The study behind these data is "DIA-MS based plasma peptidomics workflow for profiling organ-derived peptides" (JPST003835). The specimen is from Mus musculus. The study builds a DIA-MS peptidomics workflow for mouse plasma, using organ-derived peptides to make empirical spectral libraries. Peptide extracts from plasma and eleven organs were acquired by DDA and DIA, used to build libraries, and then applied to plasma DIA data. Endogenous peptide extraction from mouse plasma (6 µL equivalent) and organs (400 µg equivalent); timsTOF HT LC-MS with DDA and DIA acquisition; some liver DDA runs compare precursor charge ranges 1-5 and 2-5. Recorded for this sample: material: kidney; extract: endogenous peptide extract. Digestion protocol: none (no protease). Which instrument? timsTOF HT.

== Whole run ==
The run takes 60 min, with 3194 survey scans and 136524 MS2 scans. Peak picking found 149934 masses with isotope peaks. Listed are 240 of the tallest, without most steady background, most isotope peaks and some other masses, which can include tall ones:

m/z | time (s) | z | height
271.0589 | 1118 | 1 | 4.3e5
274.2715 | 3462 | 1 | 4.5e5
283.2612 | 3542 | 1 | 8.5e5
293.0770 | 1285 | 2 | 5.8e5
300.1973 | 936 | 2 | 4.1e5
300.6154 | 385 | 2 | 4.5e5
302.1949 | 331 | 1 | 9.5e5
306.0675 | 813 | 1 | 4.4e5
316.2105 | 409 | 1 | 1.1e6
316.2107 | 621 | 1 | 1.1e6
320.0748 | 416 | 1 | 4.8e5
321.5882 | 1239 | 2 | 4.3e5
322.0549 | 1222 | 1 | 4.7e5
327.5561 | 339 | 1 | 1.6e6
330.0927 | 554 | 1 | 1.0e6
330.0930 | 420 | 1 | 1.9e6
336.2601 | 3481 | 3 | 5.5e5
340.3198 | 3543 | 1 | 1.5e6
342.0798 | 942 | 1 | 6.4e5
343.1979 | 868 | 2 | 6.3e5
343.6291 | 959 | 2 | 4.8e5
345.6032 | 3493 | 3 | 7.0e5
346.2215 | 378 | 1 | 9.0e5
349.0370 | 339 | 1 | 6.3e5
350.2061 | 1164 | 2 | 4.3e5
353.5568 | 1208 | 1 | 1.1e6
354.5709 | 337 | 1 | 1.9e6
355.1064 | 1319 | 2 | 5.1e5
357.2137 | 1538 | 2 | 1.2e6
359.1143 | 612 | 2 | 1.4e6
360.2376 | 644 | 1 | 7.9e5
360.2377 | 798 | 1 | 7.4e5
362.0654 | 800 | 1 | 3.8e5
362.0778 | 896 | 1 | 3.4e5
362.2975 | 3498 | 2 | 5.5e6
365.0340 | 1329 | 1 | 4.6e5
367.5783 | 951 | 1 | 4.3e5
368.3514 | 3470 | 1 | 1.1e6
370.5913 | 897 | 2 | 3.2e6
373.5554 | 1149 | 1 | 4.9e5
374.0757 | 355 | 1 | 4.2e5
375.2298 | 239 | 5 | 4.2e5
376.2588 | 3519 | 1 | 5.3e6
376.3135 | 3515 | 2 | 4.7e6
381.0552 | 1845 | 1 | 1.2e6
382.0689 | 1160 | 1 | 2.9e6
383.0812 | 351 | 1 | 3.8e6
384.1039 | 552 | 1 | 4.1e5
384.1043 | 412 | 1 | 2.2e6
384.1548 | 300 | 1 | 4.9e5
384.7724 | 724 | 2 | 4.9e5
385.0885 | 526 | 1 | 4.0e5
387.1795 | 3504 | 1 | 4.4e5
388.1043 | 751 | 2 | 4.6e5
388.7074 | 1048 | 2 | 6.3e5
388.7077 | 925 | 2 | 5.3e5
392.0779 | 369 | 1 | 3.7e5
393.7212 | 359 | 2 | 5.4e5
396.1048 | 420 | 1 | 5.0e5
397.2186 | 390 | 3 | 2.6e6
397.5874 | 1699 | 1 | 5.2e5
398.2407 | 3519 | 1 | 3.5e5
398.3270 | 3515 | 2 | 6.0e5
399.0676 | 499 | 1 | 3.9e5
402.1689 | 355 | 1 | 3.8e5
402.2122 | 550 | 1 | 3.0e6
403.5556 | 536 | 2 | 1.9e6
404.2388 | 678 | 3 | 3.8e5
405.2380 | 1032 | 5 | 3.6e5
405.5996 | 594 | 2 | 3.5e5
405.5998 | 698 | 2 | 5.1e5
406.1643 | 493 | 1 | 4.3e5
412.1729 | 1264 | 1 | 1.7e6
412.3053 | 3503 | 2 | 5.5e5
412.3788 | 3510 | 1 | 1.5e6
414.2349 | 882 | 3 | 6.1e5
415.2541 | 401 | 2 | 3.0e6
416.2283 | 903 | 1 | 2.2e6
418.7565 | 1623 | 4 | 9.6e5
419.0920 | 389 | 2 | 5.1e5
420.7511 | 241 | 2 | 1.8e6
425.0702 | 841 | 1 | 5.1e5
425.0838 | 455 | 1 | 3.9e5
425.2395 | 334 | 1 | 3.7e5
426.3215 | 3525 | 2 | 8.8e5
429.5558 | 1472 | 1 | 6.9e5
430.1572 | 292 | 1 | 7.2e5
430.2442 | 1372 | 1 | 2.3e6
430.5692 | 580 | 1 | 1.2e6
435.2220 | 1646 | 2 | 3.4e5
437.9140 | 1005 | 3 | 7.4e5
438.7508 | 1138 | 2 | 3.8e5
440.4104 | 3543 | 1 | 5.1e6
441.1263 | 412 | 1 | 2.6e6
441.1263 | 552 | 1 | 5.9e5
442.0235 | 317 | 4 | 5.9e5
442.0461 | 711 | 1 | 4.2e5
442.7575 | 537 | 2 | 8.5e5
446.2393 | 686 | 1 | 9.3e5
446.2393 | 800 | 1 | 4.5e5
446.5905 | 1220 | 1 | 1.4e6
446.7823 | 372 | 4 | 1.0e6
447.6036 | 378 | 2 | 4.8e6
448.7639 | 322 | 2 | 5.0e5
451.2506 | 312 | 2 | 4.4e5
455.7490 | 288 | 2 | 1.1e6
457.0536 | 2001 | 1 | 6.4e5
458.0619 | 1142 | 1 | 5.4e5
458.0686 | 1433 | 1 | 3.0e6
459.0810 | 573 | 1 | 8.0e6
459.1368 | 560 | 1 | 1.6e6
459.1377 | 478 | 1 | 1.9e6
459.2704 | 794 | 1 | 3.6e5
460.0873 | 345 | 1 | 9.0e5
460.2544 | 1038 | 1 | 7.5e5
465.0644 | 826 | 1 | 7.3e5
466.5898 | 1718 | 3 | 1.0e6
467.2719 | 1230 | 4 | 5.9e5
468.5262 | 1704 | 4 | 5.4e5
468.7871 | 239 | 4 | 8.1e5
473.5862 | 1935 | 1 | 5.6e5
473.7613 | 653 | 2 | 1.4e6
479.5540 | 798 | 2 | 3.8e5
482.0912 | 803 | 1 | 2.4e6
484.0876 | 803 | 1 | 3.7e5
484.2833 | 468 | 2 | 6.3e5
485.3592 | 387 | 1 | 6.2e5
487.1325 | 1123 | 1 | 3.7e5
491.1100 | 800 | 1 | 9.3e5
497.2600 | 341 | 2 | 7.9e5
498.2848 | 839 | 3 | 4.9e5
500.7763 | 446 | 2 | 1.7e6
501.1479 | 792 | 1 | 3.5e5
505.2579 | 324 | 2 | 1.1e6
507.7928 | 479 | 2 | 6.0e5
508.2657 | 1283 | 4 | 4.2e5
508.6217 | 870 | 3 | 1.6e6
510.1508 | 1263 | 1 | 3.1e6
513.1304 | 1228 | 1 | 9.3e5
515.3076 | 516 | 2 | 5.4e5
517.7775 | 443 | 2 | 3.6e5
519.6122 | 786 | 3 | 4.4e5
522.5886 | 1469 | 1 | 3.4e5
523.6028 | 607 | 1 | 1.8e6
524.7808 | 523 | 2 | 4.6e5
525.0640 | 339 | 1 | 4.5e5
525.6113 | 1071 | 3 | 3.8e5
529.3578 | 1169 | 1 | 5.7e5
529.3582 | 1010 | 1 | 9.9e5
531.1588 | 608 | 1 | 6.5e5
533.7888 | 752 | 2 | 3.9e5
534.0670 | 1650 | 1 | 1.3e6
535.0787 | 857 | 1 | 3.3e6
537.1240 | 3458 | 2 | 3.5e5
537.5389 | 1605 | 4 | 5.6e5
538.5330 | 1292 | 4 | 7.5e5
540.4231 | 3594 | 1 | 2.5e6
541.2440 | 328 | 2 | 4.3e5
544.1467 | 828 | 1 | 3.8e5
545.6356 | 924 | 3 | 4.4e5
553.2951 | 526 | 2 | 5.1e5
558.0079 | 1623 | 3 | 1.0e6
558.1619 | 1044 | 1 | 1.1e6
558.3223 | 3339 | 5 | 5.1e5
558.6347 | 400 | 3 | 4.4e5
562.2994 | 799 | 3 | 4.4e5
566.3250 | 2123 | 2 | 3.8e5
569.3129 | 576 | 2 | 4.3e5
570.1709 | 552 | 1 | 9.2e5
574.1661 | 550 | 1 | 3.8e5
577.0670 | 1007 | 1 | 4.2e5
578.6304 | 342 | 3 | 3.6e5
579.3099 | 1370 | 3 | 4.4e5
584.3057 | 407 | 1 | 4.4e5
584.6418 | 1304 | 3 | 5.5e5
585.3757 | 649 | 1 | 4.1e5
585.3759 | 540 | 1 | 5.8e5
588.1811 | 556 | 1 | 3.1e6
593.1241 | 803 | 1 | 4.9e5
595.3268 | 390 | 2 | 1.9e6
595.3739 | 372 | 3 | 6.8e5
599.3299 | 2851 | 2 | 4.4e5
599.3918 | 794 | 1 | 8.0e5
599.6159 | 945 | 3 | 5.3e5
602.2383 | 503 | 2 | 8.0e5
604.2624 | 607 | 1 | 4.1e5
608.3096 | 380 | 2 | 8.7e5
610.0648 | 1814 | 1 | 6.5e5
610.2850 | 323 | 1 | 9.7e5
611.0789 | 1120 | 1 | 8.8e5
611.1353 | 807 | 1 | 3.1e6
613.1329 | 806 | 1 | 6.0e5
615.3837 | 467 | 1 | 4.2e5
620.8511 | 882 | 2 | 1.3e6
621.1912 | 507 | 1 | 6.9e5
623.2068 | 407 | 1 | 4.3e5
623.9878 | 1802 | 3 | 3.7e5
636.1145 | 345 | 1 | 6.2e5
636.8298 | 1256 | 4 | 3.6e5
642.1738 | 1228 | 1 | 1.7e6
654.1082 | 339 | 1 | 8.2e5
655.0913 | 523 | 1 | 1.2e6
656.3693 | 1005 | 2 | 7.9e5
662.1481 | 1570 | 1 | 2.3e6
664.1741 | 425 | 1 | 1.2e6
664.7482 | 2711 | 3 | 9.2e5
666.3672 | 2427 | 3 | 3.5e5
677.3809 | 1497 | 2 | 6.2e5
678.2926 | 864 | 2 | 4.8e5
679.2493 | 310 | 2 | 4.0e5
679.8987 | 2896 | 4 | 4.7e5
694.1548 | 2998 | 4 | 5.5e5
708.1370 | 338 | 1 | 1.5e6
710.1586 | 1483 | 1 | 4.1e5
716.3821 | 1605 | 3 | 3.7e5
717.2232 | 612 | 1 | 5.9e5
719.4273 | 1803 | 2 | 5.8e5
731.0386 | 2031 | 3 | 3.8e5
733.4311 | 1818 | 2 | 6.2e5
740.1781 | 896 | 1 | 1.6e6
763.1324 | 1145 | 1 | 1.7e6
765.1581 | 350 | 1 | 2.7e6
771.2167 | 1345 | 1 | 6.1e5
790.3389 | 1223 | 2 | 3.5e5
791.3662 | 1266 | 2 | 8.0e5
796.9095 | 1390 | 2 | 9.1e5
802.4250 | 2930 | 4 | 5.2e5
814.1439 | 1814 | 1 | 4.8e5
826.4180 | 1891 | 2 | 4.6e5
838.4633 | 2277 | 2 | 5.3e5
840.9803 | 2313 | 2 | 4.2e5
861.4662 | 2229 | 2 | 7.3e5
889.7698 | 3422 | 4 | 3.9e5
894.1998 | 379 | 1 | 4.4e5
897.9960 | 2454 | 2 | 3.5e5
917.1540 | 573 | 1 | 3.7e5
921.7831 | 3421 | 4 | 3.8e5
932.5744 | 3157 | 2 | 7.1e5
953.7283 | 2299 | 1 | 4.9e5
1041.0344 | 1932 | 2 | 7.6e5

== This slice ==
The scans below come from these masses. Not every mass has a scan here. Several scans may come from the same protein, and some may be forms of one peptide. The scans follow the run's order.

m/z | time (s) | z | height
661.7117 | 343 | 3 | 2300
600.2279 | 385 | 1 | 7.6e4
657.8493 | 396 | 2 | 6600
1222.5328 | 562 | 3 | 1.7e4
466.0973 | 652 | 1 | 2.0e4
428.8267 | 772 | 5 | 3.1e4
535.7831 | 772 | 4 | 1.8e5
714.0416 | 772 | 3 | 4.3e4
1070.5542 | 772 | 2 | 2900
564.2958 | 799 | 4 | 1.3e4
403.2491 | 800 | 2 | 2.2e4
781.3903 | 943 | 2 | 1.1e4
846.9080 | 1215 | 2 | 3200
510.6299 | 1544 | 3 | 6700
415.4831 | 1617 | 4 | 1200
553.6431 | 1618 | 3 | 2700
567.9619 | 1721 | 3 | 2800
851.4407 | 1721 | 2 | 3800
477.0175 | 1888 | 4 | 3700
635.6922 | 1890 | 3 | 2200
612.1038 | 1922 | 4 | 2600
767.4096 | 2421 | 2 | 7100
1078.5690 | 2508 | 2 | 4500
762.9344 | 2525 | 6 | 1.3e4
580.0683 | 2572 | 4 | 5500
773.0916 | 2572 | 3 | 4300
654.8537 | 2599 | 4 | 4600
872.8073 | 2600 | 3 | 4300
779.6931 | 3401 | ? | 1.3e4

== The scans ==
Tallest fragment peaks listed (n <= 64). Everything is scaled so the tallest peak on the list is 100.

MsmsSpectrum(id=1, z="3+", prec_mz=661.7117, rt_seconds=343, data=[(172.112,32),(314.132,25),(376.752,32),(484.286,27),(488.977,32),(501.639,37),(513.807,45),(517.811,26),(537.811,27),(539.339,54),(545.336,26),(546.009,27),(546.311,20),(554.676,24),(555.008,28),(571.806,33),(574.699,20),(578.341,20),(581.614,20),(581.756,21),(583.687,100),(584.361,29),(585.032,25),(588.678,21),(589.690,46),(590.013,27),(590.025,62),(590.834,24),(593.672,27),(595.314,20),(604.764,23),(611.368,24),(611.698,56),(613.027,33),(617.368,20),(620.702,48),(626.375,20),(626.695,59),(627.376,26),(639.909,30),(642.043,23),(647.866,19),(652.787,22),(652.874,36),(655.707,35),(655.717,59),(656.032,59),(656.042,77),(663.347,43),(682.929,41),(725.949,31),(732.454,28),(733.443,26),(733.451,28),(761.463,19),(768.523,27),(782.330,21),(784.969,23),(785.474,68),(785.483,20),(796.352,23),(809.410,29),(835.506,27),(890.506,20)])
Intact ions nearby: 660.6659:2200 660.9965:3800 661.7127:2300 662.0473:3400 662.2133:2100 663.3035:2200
Interpretation: ESPTPKAKKAANAKKDLVS, uncertain
From: Tetranectin (Clec3b, P43025), if the peptide is right
Ions assigned: y15++ (784.969), y16++ (835.506), y17+++ (589.690), b3 (314.132), b9++ (484.286), b13++ (647.866), b11-H2O++ (546.311), p-H2O+++ (655.707), p-NH3+++ (656.032), y17+++ isotope (590.025), p-H2O+++ isotope (656.042)

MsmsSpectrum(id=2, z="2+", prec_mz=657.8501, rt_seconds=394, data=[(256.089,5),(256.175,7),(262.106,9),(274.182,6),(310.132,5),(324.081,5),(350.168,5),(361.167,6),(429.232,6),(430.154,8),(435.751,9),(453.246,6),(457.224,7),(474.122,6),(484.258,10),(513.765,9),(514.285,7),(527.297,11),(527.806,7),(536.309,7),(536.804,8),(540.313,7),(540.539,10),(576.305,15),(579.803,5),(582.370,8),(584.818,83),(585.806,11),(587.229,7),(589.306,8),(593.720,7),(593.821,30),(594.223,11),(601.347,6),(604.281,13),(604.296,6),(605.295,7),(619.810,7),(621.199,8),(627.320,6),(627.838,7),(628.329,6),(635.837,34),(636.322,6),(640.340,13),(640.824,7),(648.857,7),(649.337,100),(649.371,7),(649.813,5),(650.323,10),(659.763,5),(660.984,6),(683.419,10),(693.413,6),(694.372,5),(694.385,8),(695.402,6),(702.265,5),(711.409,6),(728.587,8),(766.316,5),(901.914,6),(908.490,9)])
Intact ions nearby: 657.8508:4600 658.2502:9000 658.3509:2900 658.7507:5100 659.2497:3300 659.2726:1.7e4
Interpretation: RVTPKEWRDQ, secure
From: Cytochrome c oxidase subunit 7B, mitochondrial (Cox7b, P56393)
Ions assigned: y2 (262.106), y4 (604.281), y9++ (579.803), b2 (256.175), b5 (582.370), b6 (711.409), b8++ (527.297), b9++ (584.818), b6-H2O (693.413), b6-NH3 (694.385), b9-NH3++ (576.305), a6 (683.419), p-H2O++ (648.857), p-NH3++ (649.337)

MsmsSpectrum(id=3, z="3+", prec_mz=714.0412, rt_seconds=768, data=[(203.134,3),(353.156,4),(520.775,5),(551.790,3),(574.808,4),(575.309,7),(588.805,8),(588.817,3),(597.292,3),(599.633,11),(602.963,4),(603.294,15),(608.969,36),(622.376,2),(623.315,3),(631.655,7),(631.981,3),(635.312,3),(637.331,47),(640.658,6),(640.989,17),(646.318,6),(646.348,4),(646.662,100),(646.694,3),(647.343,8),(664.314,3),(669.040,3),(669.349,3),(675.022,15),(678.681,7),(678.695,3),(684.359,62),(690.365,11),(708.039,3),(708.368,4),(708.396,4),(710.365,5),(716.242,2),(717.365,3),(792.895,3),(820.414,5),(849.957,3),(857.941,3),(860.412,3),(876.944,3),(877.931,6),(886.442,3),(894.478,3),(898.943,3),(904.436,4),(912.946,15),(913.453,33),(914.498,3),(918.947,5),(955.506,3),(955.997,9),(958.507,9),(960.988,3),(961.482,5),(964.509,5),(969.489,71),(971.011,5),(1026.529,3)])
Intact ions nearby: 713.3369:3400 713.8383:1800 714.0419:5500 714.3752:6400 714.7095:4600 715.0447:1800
Interpretation: SHQKRAPSFHDKYGNAILA, secure
From: Cytochrome c oxidase subunit 7B, mitochondrial (Cox7b, P56393)
Ions assigned: y9 (964.509), y16++ (894.478), y17++ (958.507), b3 (353.156), b6 (708.396), b10++ (588.805), b11++ (646.318), b12++ (710.365), b14++ (820.414), b16++ (912.946), b17++ (969.489), b16-NH3++ (904.436), p-H2O+++ (708.039), p-NH3+++ (708.368), b16++ isotope (913.453)

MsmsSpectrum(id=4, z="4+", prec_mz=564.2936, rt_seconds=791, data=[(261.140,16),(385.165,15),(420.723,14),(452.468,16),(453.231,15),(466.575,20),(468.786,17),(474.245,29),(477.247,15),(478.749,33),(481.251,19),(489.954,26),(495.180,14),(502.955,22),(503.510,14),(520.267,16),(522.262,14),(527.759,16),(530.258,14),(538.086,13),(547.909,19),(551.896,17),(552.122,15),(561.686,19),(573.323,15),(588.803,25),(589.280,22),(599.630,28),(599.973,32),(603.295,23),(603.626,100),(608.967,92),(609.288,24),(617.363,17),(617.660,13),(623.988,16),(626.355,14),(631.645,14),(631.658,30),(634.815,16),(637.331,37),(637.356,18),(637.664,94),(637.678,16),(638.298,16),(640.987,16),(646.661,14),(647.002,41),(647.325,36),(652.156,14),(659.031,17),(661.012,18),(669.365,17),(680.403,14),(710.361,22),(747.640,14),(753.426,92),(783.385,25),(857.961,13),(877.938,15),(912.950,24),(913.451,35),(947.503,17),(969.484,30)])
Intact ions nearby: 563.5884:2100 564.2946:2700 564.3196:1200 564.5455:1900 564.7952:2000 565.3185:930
Against scan 3, the neutral mass is about 114.04 Da heavier. The peaks in common include scan 3's b10++, b12++, b16++ and b17++.
Interpretation: SHQKRAPSFHDKYGNAILAGG, probable
From: Cytochrome c oxidase subunit 7B, mitochondrial (Cox7b, P56393)
Ions assigned: b4 (481.251), b5 (637.356), b9++ (520.267), b10++ (588.803), b12++ (710.361), b16++ (912.950), b16+++ (608.967), b17++ (969.484), b17+++ (646.661), b13-NH3++ (783.385), b16++ isotope (913.451)

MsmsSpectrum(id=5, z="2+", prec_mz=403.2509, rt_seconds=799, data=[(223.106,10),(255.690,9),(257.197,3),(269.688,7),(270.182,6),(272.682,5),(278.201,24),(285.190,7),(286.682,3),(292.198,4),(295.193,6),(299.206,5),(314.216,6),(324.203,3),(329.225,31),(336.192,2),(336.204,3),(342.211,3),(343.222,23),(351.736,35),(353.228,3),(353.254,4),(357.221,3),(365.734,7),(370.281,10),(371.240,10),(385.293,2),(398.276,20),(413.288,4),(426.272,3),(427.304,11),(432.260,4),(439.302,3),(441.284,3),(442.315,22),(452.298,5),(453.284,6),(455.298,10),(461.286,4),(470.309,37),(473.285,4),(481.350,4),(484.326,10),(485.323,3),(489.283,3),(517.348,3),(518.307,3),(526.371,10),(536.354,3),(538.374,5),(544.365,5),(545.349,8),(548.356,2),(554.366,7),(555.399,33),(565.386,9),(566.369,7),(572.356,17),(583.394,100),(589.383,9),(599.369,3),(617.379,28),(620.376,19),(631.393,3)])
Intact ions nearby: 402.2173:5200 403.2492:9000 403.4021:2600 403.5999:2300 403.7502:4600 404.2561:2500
Interpretation: GKKGVLFG, probable
From: Peroxiredoxin-5, mitochondrial (Prdx5, P99029)
Ions assigned: y2 (223.106), y3 (336.192), y6 (620.376), b3 (314.216), b4 (371.240), b5 (470.309), b6 (583.394), b6++ (292.198), b7++ (365.734), b4-H2O (353.228), b5-H2O (452.298), b5-NH3 (453.284), b6-H2O (565.386), b6-NH3 (566.369), b7-NH3++ (357.221), a5 (442.315), a6 (555.399), int(GVL) (270.182), int(KGV) (285.190), int(KGVL) (398.276), int(KKGV) (413.288)

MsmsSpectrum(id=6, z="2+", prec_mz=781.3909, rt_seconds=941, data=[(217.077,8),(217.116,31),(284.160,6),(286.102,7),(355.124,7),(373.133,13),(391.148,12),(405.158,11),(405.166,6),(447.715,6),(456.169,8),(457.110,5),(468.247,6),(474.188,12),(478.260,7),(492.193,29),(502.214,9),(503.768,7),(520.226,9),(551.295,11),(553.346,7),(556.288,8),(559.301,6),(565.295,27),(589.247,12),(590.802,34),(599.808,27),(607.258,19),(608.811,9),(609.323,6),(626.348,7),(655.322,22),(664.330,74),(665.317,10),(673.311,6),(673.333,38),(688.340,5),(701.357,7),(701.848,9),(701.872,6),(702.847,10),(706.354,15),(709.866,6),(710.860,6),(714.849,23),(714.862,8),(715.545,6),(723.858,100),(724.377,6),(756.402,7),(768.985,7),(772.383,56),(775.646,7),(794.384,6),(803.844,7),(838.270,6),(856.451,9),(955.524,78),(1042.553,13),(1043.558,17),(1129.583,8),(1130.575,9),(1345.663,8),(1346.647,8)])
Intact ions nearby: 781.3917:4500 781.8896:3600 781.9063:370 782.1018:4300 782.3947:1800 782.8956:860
Interpretation: SPVLRDSTVSSSETP, secure
From: FAS-associated death domain protein (Fadd, Q61160)
Ions assigned: y2 (217.116), y5 (520.226), y6 (607.258), b3 (284.160), b5 (553.346), b8 (856.451), b9 (955.524), b9++ (478.260), b10 (1042.553), b11 (1129.583), b11++ (565.295), b12++ (608.811), b13 (1345.663), b13++ (673.333), b14++ (723.858), y5-H2O (502.214), y6-H2O (589.247), b11-H2O++ (556.288), b12-H2O++ (599.808), b13-H2O++ (664.330), b14-H2O++ (714.849), p-H2O++ (772.383), int(SSSE) (391.148), int(SSET) (405.158), b10 isotope (1043.558)

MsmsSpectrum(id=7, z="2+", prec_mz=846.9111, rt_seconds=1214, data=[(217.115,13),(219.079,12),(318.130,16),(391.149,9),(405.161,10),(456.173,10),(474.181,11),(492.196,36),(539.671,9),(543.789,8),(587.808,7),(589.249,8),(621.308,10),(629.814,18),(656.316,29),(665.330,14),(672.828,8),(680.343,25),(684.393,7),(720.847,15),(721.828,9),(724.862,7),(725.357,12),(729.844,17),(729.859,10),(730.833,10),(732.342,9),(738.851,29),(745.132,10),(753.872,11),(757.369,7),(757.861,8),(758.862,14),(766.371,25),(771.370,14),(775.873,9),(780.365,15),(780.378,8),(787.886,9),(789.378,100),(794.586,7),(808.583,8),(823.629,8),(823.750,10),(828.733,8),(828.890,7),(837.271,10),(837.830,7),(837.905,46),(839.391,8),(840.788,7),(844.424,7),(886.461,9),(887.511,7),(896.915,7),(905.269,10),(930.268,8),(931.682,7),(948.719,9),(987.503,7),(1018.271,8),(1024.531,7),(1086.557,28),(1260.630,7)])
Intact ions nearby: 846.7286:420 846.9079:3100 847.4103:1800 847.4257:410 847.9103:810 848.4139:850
Against scan 6, this peptide measures about 131.04 Da heavier. The peaks in common include scan 6's y2. Shifted by that mass, divided by the ion's charge: scan 6's b5 to 684.393 (b6 here), b8 to 987.503 (b9 here), b9 to 1086.557 (b10 here), b9++ to 543.789 (b10++ here), b11 to 1260.630 (b12 here).
Interpretation: MSPVLRDSTVSSSETP, secure
From: FAS-associated death domain protein (Fadd, Q61160)
Ions assigned: y2 (217.115), b2 (219.079), b6 (684.393), b8 (886.461), b9 (987.503), b10 (1086.557), b10++ (543.789), b12 (1260.630), b14++ (738.851), b15++ (789.378), y6-H2O (589.249), y13-H2O++ (680.343), b13-H2O++ (665.330), b14-H2O++ (729.844), b15-H2O++ (780.378), p-H2O++ (837.905), int(SET) (318.130), int(SSSE) (391.149), int(SSET) (405.161)

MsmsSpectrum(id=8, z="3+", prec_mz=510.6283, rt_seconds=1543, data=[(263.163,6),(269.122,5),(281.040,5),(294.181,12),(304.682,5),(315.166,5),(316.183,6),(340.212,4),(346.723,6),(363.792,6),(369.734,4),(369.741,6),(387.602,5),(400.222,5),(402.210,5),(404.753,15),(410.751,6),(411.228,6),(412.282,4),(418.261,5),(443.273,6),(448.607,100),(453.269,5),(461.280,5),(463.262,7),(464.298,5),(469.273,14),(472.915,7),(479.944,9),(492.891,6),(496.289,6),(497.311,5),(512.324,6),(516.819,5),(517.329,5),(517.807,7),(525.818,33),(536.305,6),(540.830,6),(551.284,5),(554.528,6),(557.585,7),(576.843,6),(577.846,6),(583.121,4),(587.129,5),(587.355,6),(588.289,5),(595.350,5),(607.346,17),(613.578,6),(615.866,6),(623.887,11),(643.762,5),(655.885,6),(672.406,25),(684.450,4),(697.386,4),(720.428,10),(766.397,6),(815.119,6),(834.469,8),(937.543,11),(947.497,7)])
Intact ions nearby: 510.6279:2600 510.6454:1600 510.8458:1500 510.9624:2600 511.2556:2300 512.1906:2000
Interpretation: GEPGKKVNLAELFK, secure
From: Peroxiredoxin-5, mitochondrial (Prdx5, P99029)
Ions assigned: y2 (294.181), y4 (536.305), y5 (607.346), y6 (720.428), y7 (834.469), y12++ (672.406), y12+++ (448.607), b9-H2O++ (453.269)

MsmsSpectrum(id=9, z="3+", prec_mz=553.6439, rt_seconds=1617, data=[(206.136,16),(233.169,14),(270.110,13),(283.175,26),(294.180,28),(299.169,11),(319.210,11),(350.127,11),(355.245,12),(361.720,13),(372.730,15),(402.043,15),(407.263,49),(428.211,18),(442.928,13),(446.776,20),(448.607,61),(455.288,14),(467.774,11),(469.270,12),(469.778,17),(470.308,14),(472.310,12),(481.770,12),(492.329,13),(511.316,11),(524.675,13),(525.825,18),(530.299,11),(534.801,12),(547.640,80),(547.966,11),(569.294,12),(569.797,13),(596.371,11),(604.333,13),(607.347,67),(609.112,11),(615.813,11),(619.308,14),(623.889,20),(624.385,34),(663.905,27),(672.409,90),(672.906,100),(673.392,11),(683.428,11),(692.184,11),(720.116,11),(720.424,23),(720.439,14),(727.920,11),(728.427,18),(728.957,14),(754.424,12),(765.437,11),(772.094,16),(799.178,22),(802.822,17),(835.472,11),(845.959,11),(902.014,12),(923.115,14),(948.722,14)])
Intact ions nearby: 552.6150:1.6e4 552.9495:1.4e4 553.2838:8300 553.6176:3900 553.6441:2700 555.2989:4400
Relative to scan 8, the neutral mass is about 129.05 Da heavier. Recurring here: that scan's y2, y5, y6, y12++ and y12+++.
Interpretation: EGEPGKKVNLAELFK, secure
From: Peroxiredoxin-5, mitochondrial (Prdx5, P99029)
Ions assigned: y2 (294.180), y3 (407.263), y5 (607.347), y6 (720.424), y11++ (623.889), y12++ (672.409), y12+++ (448.607), y14++ (765.437), y12-NH3++ (663.905), y13-H2O++ (727.920), y13-NH3++ (728.427), p-H2O+++ (547.640), p-NH3+++ (547.966), int(PGK) (283.175), int(NLA) (299.169), int(NLAE) (428.211), int(KKVN) (470.308), int(PGKKVN) (624.385), y12++ isotope (672.906)

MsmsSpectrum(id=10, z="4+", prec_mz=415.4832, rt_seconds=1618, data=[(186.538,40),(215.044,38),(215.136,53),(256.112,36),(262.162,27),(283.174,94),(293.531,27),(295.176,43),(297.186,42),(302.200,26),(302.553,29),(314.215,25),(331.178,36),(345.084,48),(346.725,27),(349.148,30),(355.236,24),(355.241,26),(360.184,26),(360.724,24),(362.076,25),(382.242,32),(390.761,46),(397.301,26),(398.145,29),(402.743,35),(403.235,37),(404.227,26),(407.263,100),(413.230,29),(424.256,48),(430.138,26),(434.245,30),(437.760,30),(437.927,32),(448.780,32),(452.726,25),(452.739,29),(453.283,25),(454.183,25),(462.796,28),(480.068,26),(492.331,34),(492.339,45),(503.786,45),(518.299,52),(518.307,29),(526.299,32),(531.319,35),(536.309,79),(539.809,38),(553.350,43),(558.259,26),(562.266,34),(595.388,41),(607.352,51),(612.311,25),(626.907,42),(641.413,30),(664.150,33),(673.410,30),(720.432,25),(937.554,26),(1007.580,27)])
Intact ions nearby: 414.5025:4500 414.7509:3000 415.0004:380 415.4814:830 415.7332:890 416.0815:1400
Same neutral mass as scan 9, in a different charge state and at about the same time. Shared peaks include that scan's y3, y5 and y6.
Interpretation: EGEPGKKVNLAELFK, probable
From: Peroxiredoxin-5, mitochondrial (Prdx5, P99029)
Ions assigned: y3 (407.263), y4 (536.309), y5 (607.352), y6 (720.432), y6++ (360.724), y9++ (531.319), b8++ (413.230), y4-H2O (518.299), y5-H2O++ (295.176), b8-H2O++ (404.227)

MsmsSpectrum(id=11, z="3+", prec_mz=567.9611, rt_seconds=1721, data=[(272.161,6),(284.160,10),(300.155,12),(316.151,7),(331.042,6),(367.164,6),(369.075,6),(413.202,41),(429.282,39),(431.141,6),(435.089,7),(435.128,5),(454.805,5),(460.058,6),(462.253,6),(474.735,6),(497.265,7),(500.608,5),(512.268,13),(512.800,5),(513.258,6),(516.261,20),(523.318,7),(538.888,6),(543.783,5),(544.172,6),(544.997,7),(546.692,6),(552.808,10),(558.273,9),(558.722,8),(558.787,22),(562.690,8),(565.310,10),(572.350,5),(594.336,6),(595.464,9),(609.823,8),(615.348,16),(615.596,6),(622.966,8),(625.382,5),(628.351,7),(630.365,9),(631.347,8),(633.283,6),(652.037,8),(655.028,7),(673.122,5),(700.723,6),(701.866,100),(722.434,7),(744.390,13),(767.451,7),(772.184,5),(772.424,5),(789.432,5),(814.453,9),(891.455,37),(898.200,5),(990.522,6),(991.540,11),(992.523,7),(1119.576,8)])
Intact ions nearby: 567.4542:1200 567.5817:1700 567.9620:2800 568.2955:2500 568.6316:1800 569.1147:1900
Interpretation: DAIPSVEVFEGEPGKK, secure
From: Peroxiredoxin-5, mitochondrial (Prdx5, P99029)
Ions assigned: y4 (429.282), y6 (615.348), y7 (744.390), y8 (891.455), y9 (990.522), y10 (1119.576), y11++ (609.823), y13++ (701.866), b3 (300.155), a3 (272.161), int(PSV) (284.160), int(SVE) (316.151), int(PSVE) (413.202)

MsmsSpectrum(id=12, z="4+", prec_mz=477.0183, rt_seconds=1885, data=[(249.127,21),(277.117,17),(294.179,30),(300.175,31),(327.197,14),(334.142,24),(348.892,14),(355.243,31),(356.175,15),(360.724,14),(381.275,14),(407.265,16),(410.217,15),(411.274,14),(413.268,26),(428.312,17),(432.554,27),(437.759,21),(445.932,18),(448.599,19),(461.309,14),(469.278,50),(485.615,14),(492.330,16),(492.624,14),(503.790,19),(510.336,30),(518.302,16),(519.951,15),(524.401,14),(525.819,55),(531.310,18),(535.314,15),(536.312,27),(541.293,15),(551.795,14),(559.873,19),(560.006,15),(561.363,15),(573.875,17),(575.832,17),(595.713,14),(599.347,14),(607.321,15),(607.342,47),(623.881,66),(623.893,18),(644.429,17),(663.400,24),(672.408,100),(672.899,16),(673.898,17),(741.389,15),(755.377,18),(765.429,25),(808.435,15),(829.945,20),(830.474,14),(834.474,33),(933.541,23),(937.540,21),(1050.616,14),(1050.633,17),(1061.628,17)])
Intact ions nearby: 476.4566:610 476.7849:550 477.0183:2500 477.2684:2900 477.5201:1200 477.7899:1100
Relative to scan 9, the neutral mass is about 246.13 Da heavier. Recurring here: that scan's y2, y3, y5, y11++, y12++, y12+++ and y14++.
Interpretation: VFEGEPGKKVNLAELFK, secure
From: Peroxiredoxin-5, mitochondrial (Prdx5, P99029)
Ions assigned: y2 (294.179), y3 (407.265), y4 (536.312), y5 (607.342), y6++ (360.724), y7 (834.474), y8 (933.541), y9 (1061.628), y11++ (623.881), y12++ (672.408), y12+++ (448.599), y14++ (765.429), y15++ (829.945), y4-H2O (518.302), y12-H2O++ (663.400), b14-NH3++ (741.389), int(FEG) (334.142), int(PGKK) (411.274), int(PGKKV) (510.336)

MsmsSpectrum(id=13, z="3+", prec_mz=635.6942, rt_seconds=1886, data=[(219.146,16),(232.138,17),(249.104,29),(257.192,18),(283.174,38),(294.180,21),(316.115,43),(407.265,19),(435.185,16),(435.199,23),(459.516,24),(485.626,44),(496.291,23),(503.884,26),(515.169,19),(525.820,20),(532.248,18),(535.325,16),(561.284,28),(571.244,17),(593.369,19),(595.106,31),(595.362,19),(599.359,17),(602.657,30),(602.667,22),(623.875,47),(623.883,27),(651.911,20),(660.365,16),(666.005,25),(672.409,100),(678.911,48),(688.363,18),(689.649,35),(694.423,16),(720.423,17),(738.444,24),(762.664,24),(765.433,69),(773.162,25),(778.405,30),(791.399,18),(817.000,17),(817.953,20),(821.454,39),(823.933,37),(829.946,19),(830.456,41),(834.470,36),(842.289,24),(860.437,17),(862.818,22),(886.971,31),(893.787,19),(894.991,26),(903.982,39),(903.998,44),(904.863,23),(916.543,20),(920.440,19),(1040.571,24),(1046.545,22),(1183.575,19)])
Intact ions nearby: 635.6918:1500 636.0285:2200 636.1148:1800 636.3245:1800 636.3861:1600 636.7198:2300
The same neutral mass as scan 12, at another charge and at about the same time. The peaks in common include scan 12's y2, y3, y7, y11++, y12++, y14++ and y15++.
Interpretation: VFEGEPGKKVNLAELFK, probable
From: Peroxiredoxin-5, mitochondrial (Prdx5, P99029)
Ions assigned: y2 (294.180), y3 (407.265), y6 (720.423), y7 (834.470), y10++ (595.362), y11++ (623.883), y12++ (672.409), y14++ (765.433), y15++ (829.946), y16+++ (602.657), y15-NH3++ (821.454), y16-NH3++ (894.991), a2 (219.146), int(PGK) (283.174), int(EGE) (316.115)

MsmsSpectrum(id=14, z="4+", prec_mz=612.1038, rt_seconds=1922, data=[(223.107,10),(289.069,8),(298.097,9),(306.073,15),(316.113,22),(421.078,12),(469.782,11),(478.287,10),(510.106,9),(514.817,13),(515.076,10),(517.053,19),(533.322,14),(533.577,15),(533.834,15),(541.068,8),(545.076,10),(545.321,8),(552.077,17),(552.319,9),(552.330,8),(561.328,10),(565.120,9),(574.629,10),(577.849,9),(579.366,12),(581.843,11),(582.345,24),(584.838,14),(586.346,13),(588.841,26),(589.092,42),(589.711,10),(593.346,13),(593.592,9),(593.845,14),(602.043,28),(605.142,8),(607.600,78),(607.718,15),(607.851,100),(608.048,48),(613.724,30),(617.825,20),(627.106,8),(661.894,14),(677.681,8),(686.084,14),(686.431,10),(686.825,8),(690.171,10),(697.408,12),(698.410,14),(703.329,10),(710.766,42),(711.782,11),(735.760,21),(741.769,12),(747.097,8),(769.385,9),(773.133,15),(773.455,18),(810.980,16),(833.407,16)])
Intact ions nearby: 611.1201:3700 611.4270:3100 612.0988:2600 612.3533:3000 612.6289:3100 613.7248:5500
Interpretation: EGEPGKKVNLAELFKGKKGVLFG, uncertain
From: Peroxiredoxin-5, mitochondrial (Prdx5, P99029), if the peptide is right
Ions assigned: y2 (223.107), y12++ (661.894), y13++ (697.408), y15++ (810.980), y20+++ (710.766), y20++++ (533.322), b3 (316.113), b21+++ (741.769), b12-H2O++ (617.825), p-H2O++++ (607.600), p-NH3++++ (607.851), y20++++ isotope (533.577)

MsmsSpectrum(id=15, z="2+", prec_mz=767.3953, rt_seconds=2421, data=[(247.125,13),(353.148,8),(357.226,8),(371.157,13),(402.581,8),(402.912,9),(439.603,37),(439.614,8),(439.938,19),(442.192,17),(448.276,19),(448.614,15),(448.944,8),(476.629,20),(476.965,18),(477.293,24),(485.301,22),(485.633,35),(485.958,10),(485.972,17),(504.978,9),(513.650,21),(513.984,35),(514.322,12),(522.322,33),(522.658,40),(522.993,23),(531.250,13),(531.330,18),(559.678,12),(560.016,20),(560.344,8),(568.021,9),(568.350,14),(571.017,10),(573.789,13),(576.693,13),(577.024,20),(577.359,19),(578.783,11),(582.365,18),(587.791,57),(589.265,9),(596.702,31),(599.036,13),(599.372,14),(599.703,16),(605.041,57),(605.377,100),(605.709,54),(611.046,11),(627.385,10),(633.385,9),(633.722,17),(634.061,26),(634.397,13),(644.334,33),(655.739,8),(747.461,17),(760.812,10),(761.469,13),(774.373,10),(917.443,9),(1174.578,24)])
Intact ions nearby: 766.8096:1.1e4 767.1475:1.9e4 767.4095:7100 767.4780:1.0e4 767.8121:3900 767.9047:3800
Interpretation: DPTGAFGKATDLLLD, secure
From: Peroxiredoxin-5, mitochondrial (Prdx5, P99029)
Ions assigned: b4 (371.157), b5 (442.192), b6 (589.265), b8 (774.373), b11++ (531.250), b12 (1174.578), b12++ (587.791), b13++ (644.334), b4-H2O (353.148), b12-H2O++ (578.783)

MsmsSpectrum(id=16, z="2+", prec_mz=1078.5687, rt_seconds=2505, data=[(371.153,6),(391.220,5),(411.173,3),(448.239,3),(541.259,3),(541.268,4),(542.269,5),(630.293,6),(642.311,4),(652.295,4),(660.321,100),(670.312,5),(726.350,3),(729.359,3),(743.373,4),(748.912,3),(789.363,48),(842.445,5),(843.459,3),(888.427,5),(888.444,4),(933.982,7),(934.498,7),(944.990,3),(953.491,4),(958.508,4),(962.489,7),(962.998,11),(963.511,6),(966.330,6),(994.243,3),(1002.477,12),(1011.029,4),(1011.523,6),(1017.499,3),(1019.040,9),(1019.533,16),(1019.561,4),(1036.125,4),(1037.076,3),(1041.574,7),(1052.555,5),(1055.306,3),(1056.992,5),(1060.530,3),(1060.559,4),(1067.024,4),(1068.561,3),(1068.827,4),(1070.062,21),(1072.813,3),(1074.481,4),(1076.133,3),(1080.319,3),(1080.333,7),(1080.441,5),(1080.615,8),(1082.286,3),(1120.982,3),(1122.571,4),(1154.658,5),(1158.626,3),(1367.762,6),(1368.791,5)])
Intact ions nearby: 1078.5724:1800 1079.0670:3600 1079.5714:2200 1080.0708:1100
Interpretation: MVIDNGIVKALNVEPDGTGLT, secure
From: Peroxiredoxin-5, mitochondrial (Prdx5, P99029)
Ions assigned: y4 (391.220), y5 (448.239), y7 (660.321), y8 (789.363), y9 (888.427), y10 (1002.477), y19++ (963.511), b6 (630.293), b7 (743.373), b8 (842.445), b10 (1041.574), b11 (1154.658), b13 (1367.762), b14++ (748.912), b18++ (933.982), b19++ (962.489), b20++ (1019.040), y7-H2O (642.311), b7-NH3 (726.350), b19-H2O++ (953.491), p-NH3++ (1070.062), int(PDGT) (371.153), int(PDGTGL) (541.259), b19++ isotope (962.998), b20++ isotope (1019.533)

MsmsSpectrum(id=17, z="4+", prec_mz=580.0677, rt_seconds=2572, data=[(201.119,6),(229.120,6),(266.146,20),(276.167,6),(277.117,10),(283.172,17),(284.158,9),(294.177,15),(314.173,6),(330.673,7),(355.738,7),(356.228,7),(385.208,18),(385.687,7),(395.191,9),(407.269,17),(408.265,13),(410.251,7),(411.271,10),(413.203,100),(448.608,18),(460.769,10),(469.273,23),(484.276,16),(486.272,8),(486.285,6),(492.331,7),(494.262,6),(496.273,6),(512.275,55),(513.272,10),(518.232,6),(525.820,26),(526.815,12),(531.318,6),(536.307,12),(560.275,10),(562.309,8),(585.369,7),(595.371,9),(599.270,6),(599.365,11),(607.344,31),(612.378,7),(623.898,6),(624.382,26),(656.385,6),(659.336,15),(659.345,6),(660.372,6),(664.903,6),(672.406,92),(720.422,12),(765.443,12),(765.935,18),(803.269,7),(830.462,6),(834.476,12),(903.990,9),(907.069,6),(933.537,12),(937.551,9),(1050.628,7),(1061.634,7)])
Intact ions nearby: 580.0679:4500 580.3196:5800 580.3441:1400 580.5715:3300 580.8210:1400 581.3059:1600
Compared with scan 13, the neutral mass is about 412.18 Da heavier. Shared peaks include scan 13's y2, y3, y6, y7, y10++, y12++ and y14++.
Interpretation: PSVEVFEGEPGKKVNLAELFK, secure
From: Peroxiredoxin-5, mitochondrial (Prdx5, P99029)
Ions assigned: y2 (294.177), y3 (407.269), y4 (536.307), y5 (607.344), y6 (720.422), y7 (834.476), y8 (933.537), y9 (1061.634), y9++ (531.318), y10++ (595.371), y12++ (672.406), y12+++ (448.608), y14++ (765.443), b3 (284.158), b4 (413.203), b5 (512.275), b6 (659.336), b3-H2O (266.146), b4-H2O (395.191), b5-H2O (494.262), a4 (385.208), a5 (484.276), int(VE) (229.120), int(FE) (277.117), int(LAE) (314.173), int(PGKK) (411.271), int(PGKKVN) (624.382)

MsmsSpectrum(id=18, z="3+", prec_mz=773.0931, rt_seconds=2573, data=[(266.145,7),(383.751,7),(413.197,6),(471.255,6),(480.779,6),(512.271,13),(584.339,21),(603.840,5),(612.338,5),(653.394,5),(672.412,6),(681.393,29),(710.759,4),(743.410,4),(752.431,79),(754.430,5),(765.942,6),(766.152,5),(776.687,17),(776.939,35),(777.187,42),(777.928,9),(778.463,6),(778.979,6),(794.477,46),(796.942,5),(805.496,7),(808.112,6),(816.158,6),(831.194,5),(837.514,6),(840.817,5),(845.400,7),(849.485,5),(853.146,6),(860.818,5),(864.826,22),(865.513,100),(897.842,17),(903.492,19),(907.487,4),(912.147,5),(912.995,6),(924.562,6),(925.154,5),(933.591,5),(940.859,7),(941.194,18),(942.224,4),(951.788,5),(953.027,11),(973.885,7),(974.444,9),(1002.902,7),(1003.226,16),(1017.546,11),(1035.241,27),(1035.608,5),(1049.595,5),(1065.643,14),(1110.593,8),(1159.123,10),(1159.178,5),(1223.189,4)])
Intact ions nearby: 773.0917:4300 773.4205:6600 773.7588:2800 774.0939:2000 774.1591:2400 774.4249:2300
Same neutral mass as scan 17, at another charge and at about the same time. Recurring here: that scan's b4, b5 and y12++.
Interpretation: PSVEVFEGEPGKKVNLAELFK, probable
From: Peroxiredoxin-5, mitochondrial (Prdx5, P99029)
Ions assigned: y12++ (672.412), y16++ (903.492), y17++ (953.027), y18++ (1017.546), y20++ (1110.593), b4 (413.197), b5 (512.271), b8 (845.400), b9 (974.444), b3-H2O (266.145), p++ (1159.123)

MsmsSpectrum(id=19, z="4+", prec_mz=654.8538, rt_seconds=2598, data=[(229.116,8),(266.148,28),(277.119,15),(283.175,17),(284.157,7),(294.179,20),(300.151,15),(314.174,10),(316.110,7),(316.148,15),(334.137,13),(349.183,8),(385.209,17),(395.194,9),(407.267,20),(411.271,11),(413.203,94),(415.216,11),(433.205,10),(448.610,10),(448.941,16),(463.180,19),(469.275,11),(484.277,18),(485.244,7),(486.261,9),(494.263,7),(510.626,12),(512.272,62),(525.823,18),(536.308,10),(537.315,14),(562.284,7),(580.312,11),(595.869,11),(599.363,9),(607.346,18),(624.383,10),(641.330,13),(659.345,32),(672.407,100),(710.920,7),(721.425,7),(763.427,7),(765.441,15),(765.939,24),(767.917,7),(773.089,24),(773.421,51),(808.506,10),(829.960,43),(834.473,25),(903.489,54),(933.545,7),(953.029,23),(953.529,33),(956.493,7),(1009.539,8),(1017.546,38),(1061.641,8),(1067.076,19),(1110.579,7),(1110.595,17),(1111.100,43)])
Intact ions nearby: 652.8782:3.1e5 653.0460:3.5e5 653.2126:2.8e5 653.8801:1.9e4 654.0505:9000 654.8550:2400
Relative to scan 18, this peptide measures about 299.13 Da heavier. The peaks in common include scan 18's y12++, y16++, y17++, y18++ and y20++.
Interpretation: DAIPSVEVFEGEPGKKVNLAELFK, secure
From: Peroxiredoxin-5, mitochondrial (Prdx5, P99029)
Ions assigned: y2 (294.179), y3 (407.267), y4 (536.308), y5 (607.346), y7 (834.473), y8 (933.545), y9 (1061.641), y12++ (672.407), y12+++ (448.610), y14++ (765.441), y14+++ (510.626), y15++ (829.960), y16++ (903.489), y17++ (953.029), y18++ (1017.546), y19++ (1067.076), y20++ (1110.595), y21+++ (773.089), b3 (300.151), int(PGK) (283.175), int(LAE) (314.174), int(SVE) (316.148), int(FEG) (334.137), int(PGKK) (411.271), int(PSVE) (413.203), int(SVEV) (415.216), int(VFEG) (433.205), int(FEGE) (463.180), int(PSVEV) (512.272), int(PGKKVN) (624.383), int(PSVEVF) (659.345), y12+++ isotope (448.941), y14++ isotope (765.939), y21+++ isotope (773.421), y17++ isotope (953.529), y20++ isotope (1111.100)

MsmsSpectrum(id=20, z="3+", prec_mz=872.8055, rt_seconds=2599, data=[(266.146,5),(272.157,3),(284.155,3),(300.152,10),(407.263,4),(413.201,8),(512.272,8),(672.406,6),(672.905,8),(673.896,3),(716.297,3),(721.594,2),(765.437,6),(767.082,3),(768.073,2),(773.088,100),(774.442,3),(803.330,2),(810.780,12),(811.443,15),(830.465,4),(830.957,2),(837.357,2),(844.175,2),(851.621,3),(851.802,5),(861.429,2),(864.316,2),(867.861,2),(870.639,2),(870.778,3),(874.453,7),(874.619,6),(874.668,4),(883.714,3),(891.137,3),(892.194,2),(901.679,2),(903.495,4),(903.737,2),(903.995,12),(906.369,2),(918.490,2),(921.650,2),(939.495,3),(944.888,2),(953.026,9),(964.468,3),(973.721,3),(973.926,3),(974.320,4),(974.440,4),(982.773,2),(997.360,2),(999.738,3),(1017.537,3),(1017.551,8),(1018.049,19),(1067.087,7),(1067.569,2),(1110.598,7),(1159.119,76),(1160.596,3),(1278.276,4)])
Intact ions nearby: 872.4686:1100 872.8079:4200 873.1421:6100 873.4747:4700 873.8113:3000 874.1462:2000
Same neutral mass as scan 19, at another charge and at about the same time. Shared peaks include that scan's y12++, y14++, y16++, y17++, y18++, y19++, y20++ and y21+++.
Interpretation: DAIPSVEVFEGEPGKKVNLAELFK, probable
From: Peroxiredoxin-5, mitochondrial (Prdx5, P99029)
Ions assigned: y3 (407.263), y12++ (672.406), y14++ (765.437), y16++ (903.495), y17++ (953.026), y18++ (1017.551), y19++ (1067.087), y20++ (1110.598), y21++ (1159.119), y21+++ (773.088), y22+++ (810.780), b3 (300.152), a3 (272.157), int(PSVE) (413.201), int(PSVEV) (512.272), y12++ isotope (672.905)

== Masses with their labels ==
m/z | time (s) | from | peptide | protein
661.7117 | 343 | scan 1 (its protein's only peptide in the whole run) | ESPTPKAKKAANAKKDLVS (uncertain) | Clec3b, if the peptide is right (rests on one peptide)
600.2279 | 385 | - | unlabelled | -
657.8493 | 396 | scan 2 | RVTPKEWRDQ | Cox7b
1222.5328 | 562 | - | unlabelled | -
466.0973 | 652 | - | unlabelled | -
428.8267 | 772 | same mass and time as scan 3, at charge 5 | SHQKRAPSFHDKYGNAILA | Cox7b
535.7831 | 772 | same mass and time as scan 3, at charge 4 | SHQKRAPSFHDKYGNAILA | Cox7b
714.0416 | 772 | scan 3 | SHQKRAPSFHDKYGNAILA | Cox7b
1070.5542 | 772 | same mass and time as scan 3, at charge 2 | SHQKRAPSFHDKYGNAILA | Cox7b
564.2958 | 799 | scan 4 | SHQKRAPSFHDKYGNAILAGG | Cox7b
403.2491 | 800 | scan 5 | GKKGVLFG | Prdx5
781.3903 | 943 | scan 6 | SPVLRDSTVSSSETP | Fadd
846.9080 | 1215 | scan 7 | MSPVLRDSTVSSSETP | Fadd
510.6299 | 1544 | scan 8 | GEPGKKVNLAELFK | Prdx5
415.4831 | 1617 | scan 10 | EGEPGKKVNLAELFK | Prdx5
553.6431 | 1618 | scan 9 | EGEPGKKVNLAELFK | Prdx5
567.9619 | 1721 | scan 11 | DAIPSVEVFEGEPGKK | Prdx5
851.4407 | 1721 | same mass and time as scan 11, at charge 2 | DAIPSVEVFEGEPGKK | Prdx5
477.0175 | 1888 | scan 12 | VFEGEPGKKVNLAELFK | Prdx5
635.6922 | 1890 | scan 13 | VFEGEPGKKVNLAELFK | Prdx5
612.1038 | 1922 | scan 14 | EGEPGKKVNLAELFKGKKGVLFG (uncertain) | Prdx5, if the peptide is right
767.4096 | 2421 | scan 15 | DPTGAFGKATDLLLD | Prdx5
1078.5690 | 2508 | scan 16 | MVIDNGIVKALNVEPDGTGLT | Prdx5
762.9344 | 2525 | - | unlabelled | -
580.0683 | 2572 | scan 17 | PSVEVFEGEPGKKVNLAELFK | Prdx5
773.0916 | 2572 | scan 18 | PSVEVFEGEPGKKVNLAELFK | Prdx5
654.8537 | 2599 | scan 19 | DAIPSVEVFEGEPGKKVNLAELFK | Prdx5
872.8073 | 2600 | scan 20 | DAIPSVEVFEGEPGKKVNLAELFK | Prdx5
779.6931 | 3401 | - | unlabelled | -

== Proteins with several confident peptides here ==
- Scans 2, 3 and 4: 3 peptides of Cytochrome c oxidase subunit 7B, mitochondrial (Cox7b, P56393). These scans cover residues 25-45 and 71-80 of its 80 residues.
- Scans 5, 8, 9, 10, 11, 12, 13, 15, 16, 17, 18, 19 and 20: 9 peptides of Peroxiredoxin-5, mitochondrial (Prdx5, P99029). These scans cover residues 56-87, 148-162 and 179-199 of its 210 residues. Scan 14 may belong here too.
- Scans 6 and 7: 2 peptides of FAS-associated death domain protein (Fadd, Q61160). These scans cover residues 190-205 of its 205 residues.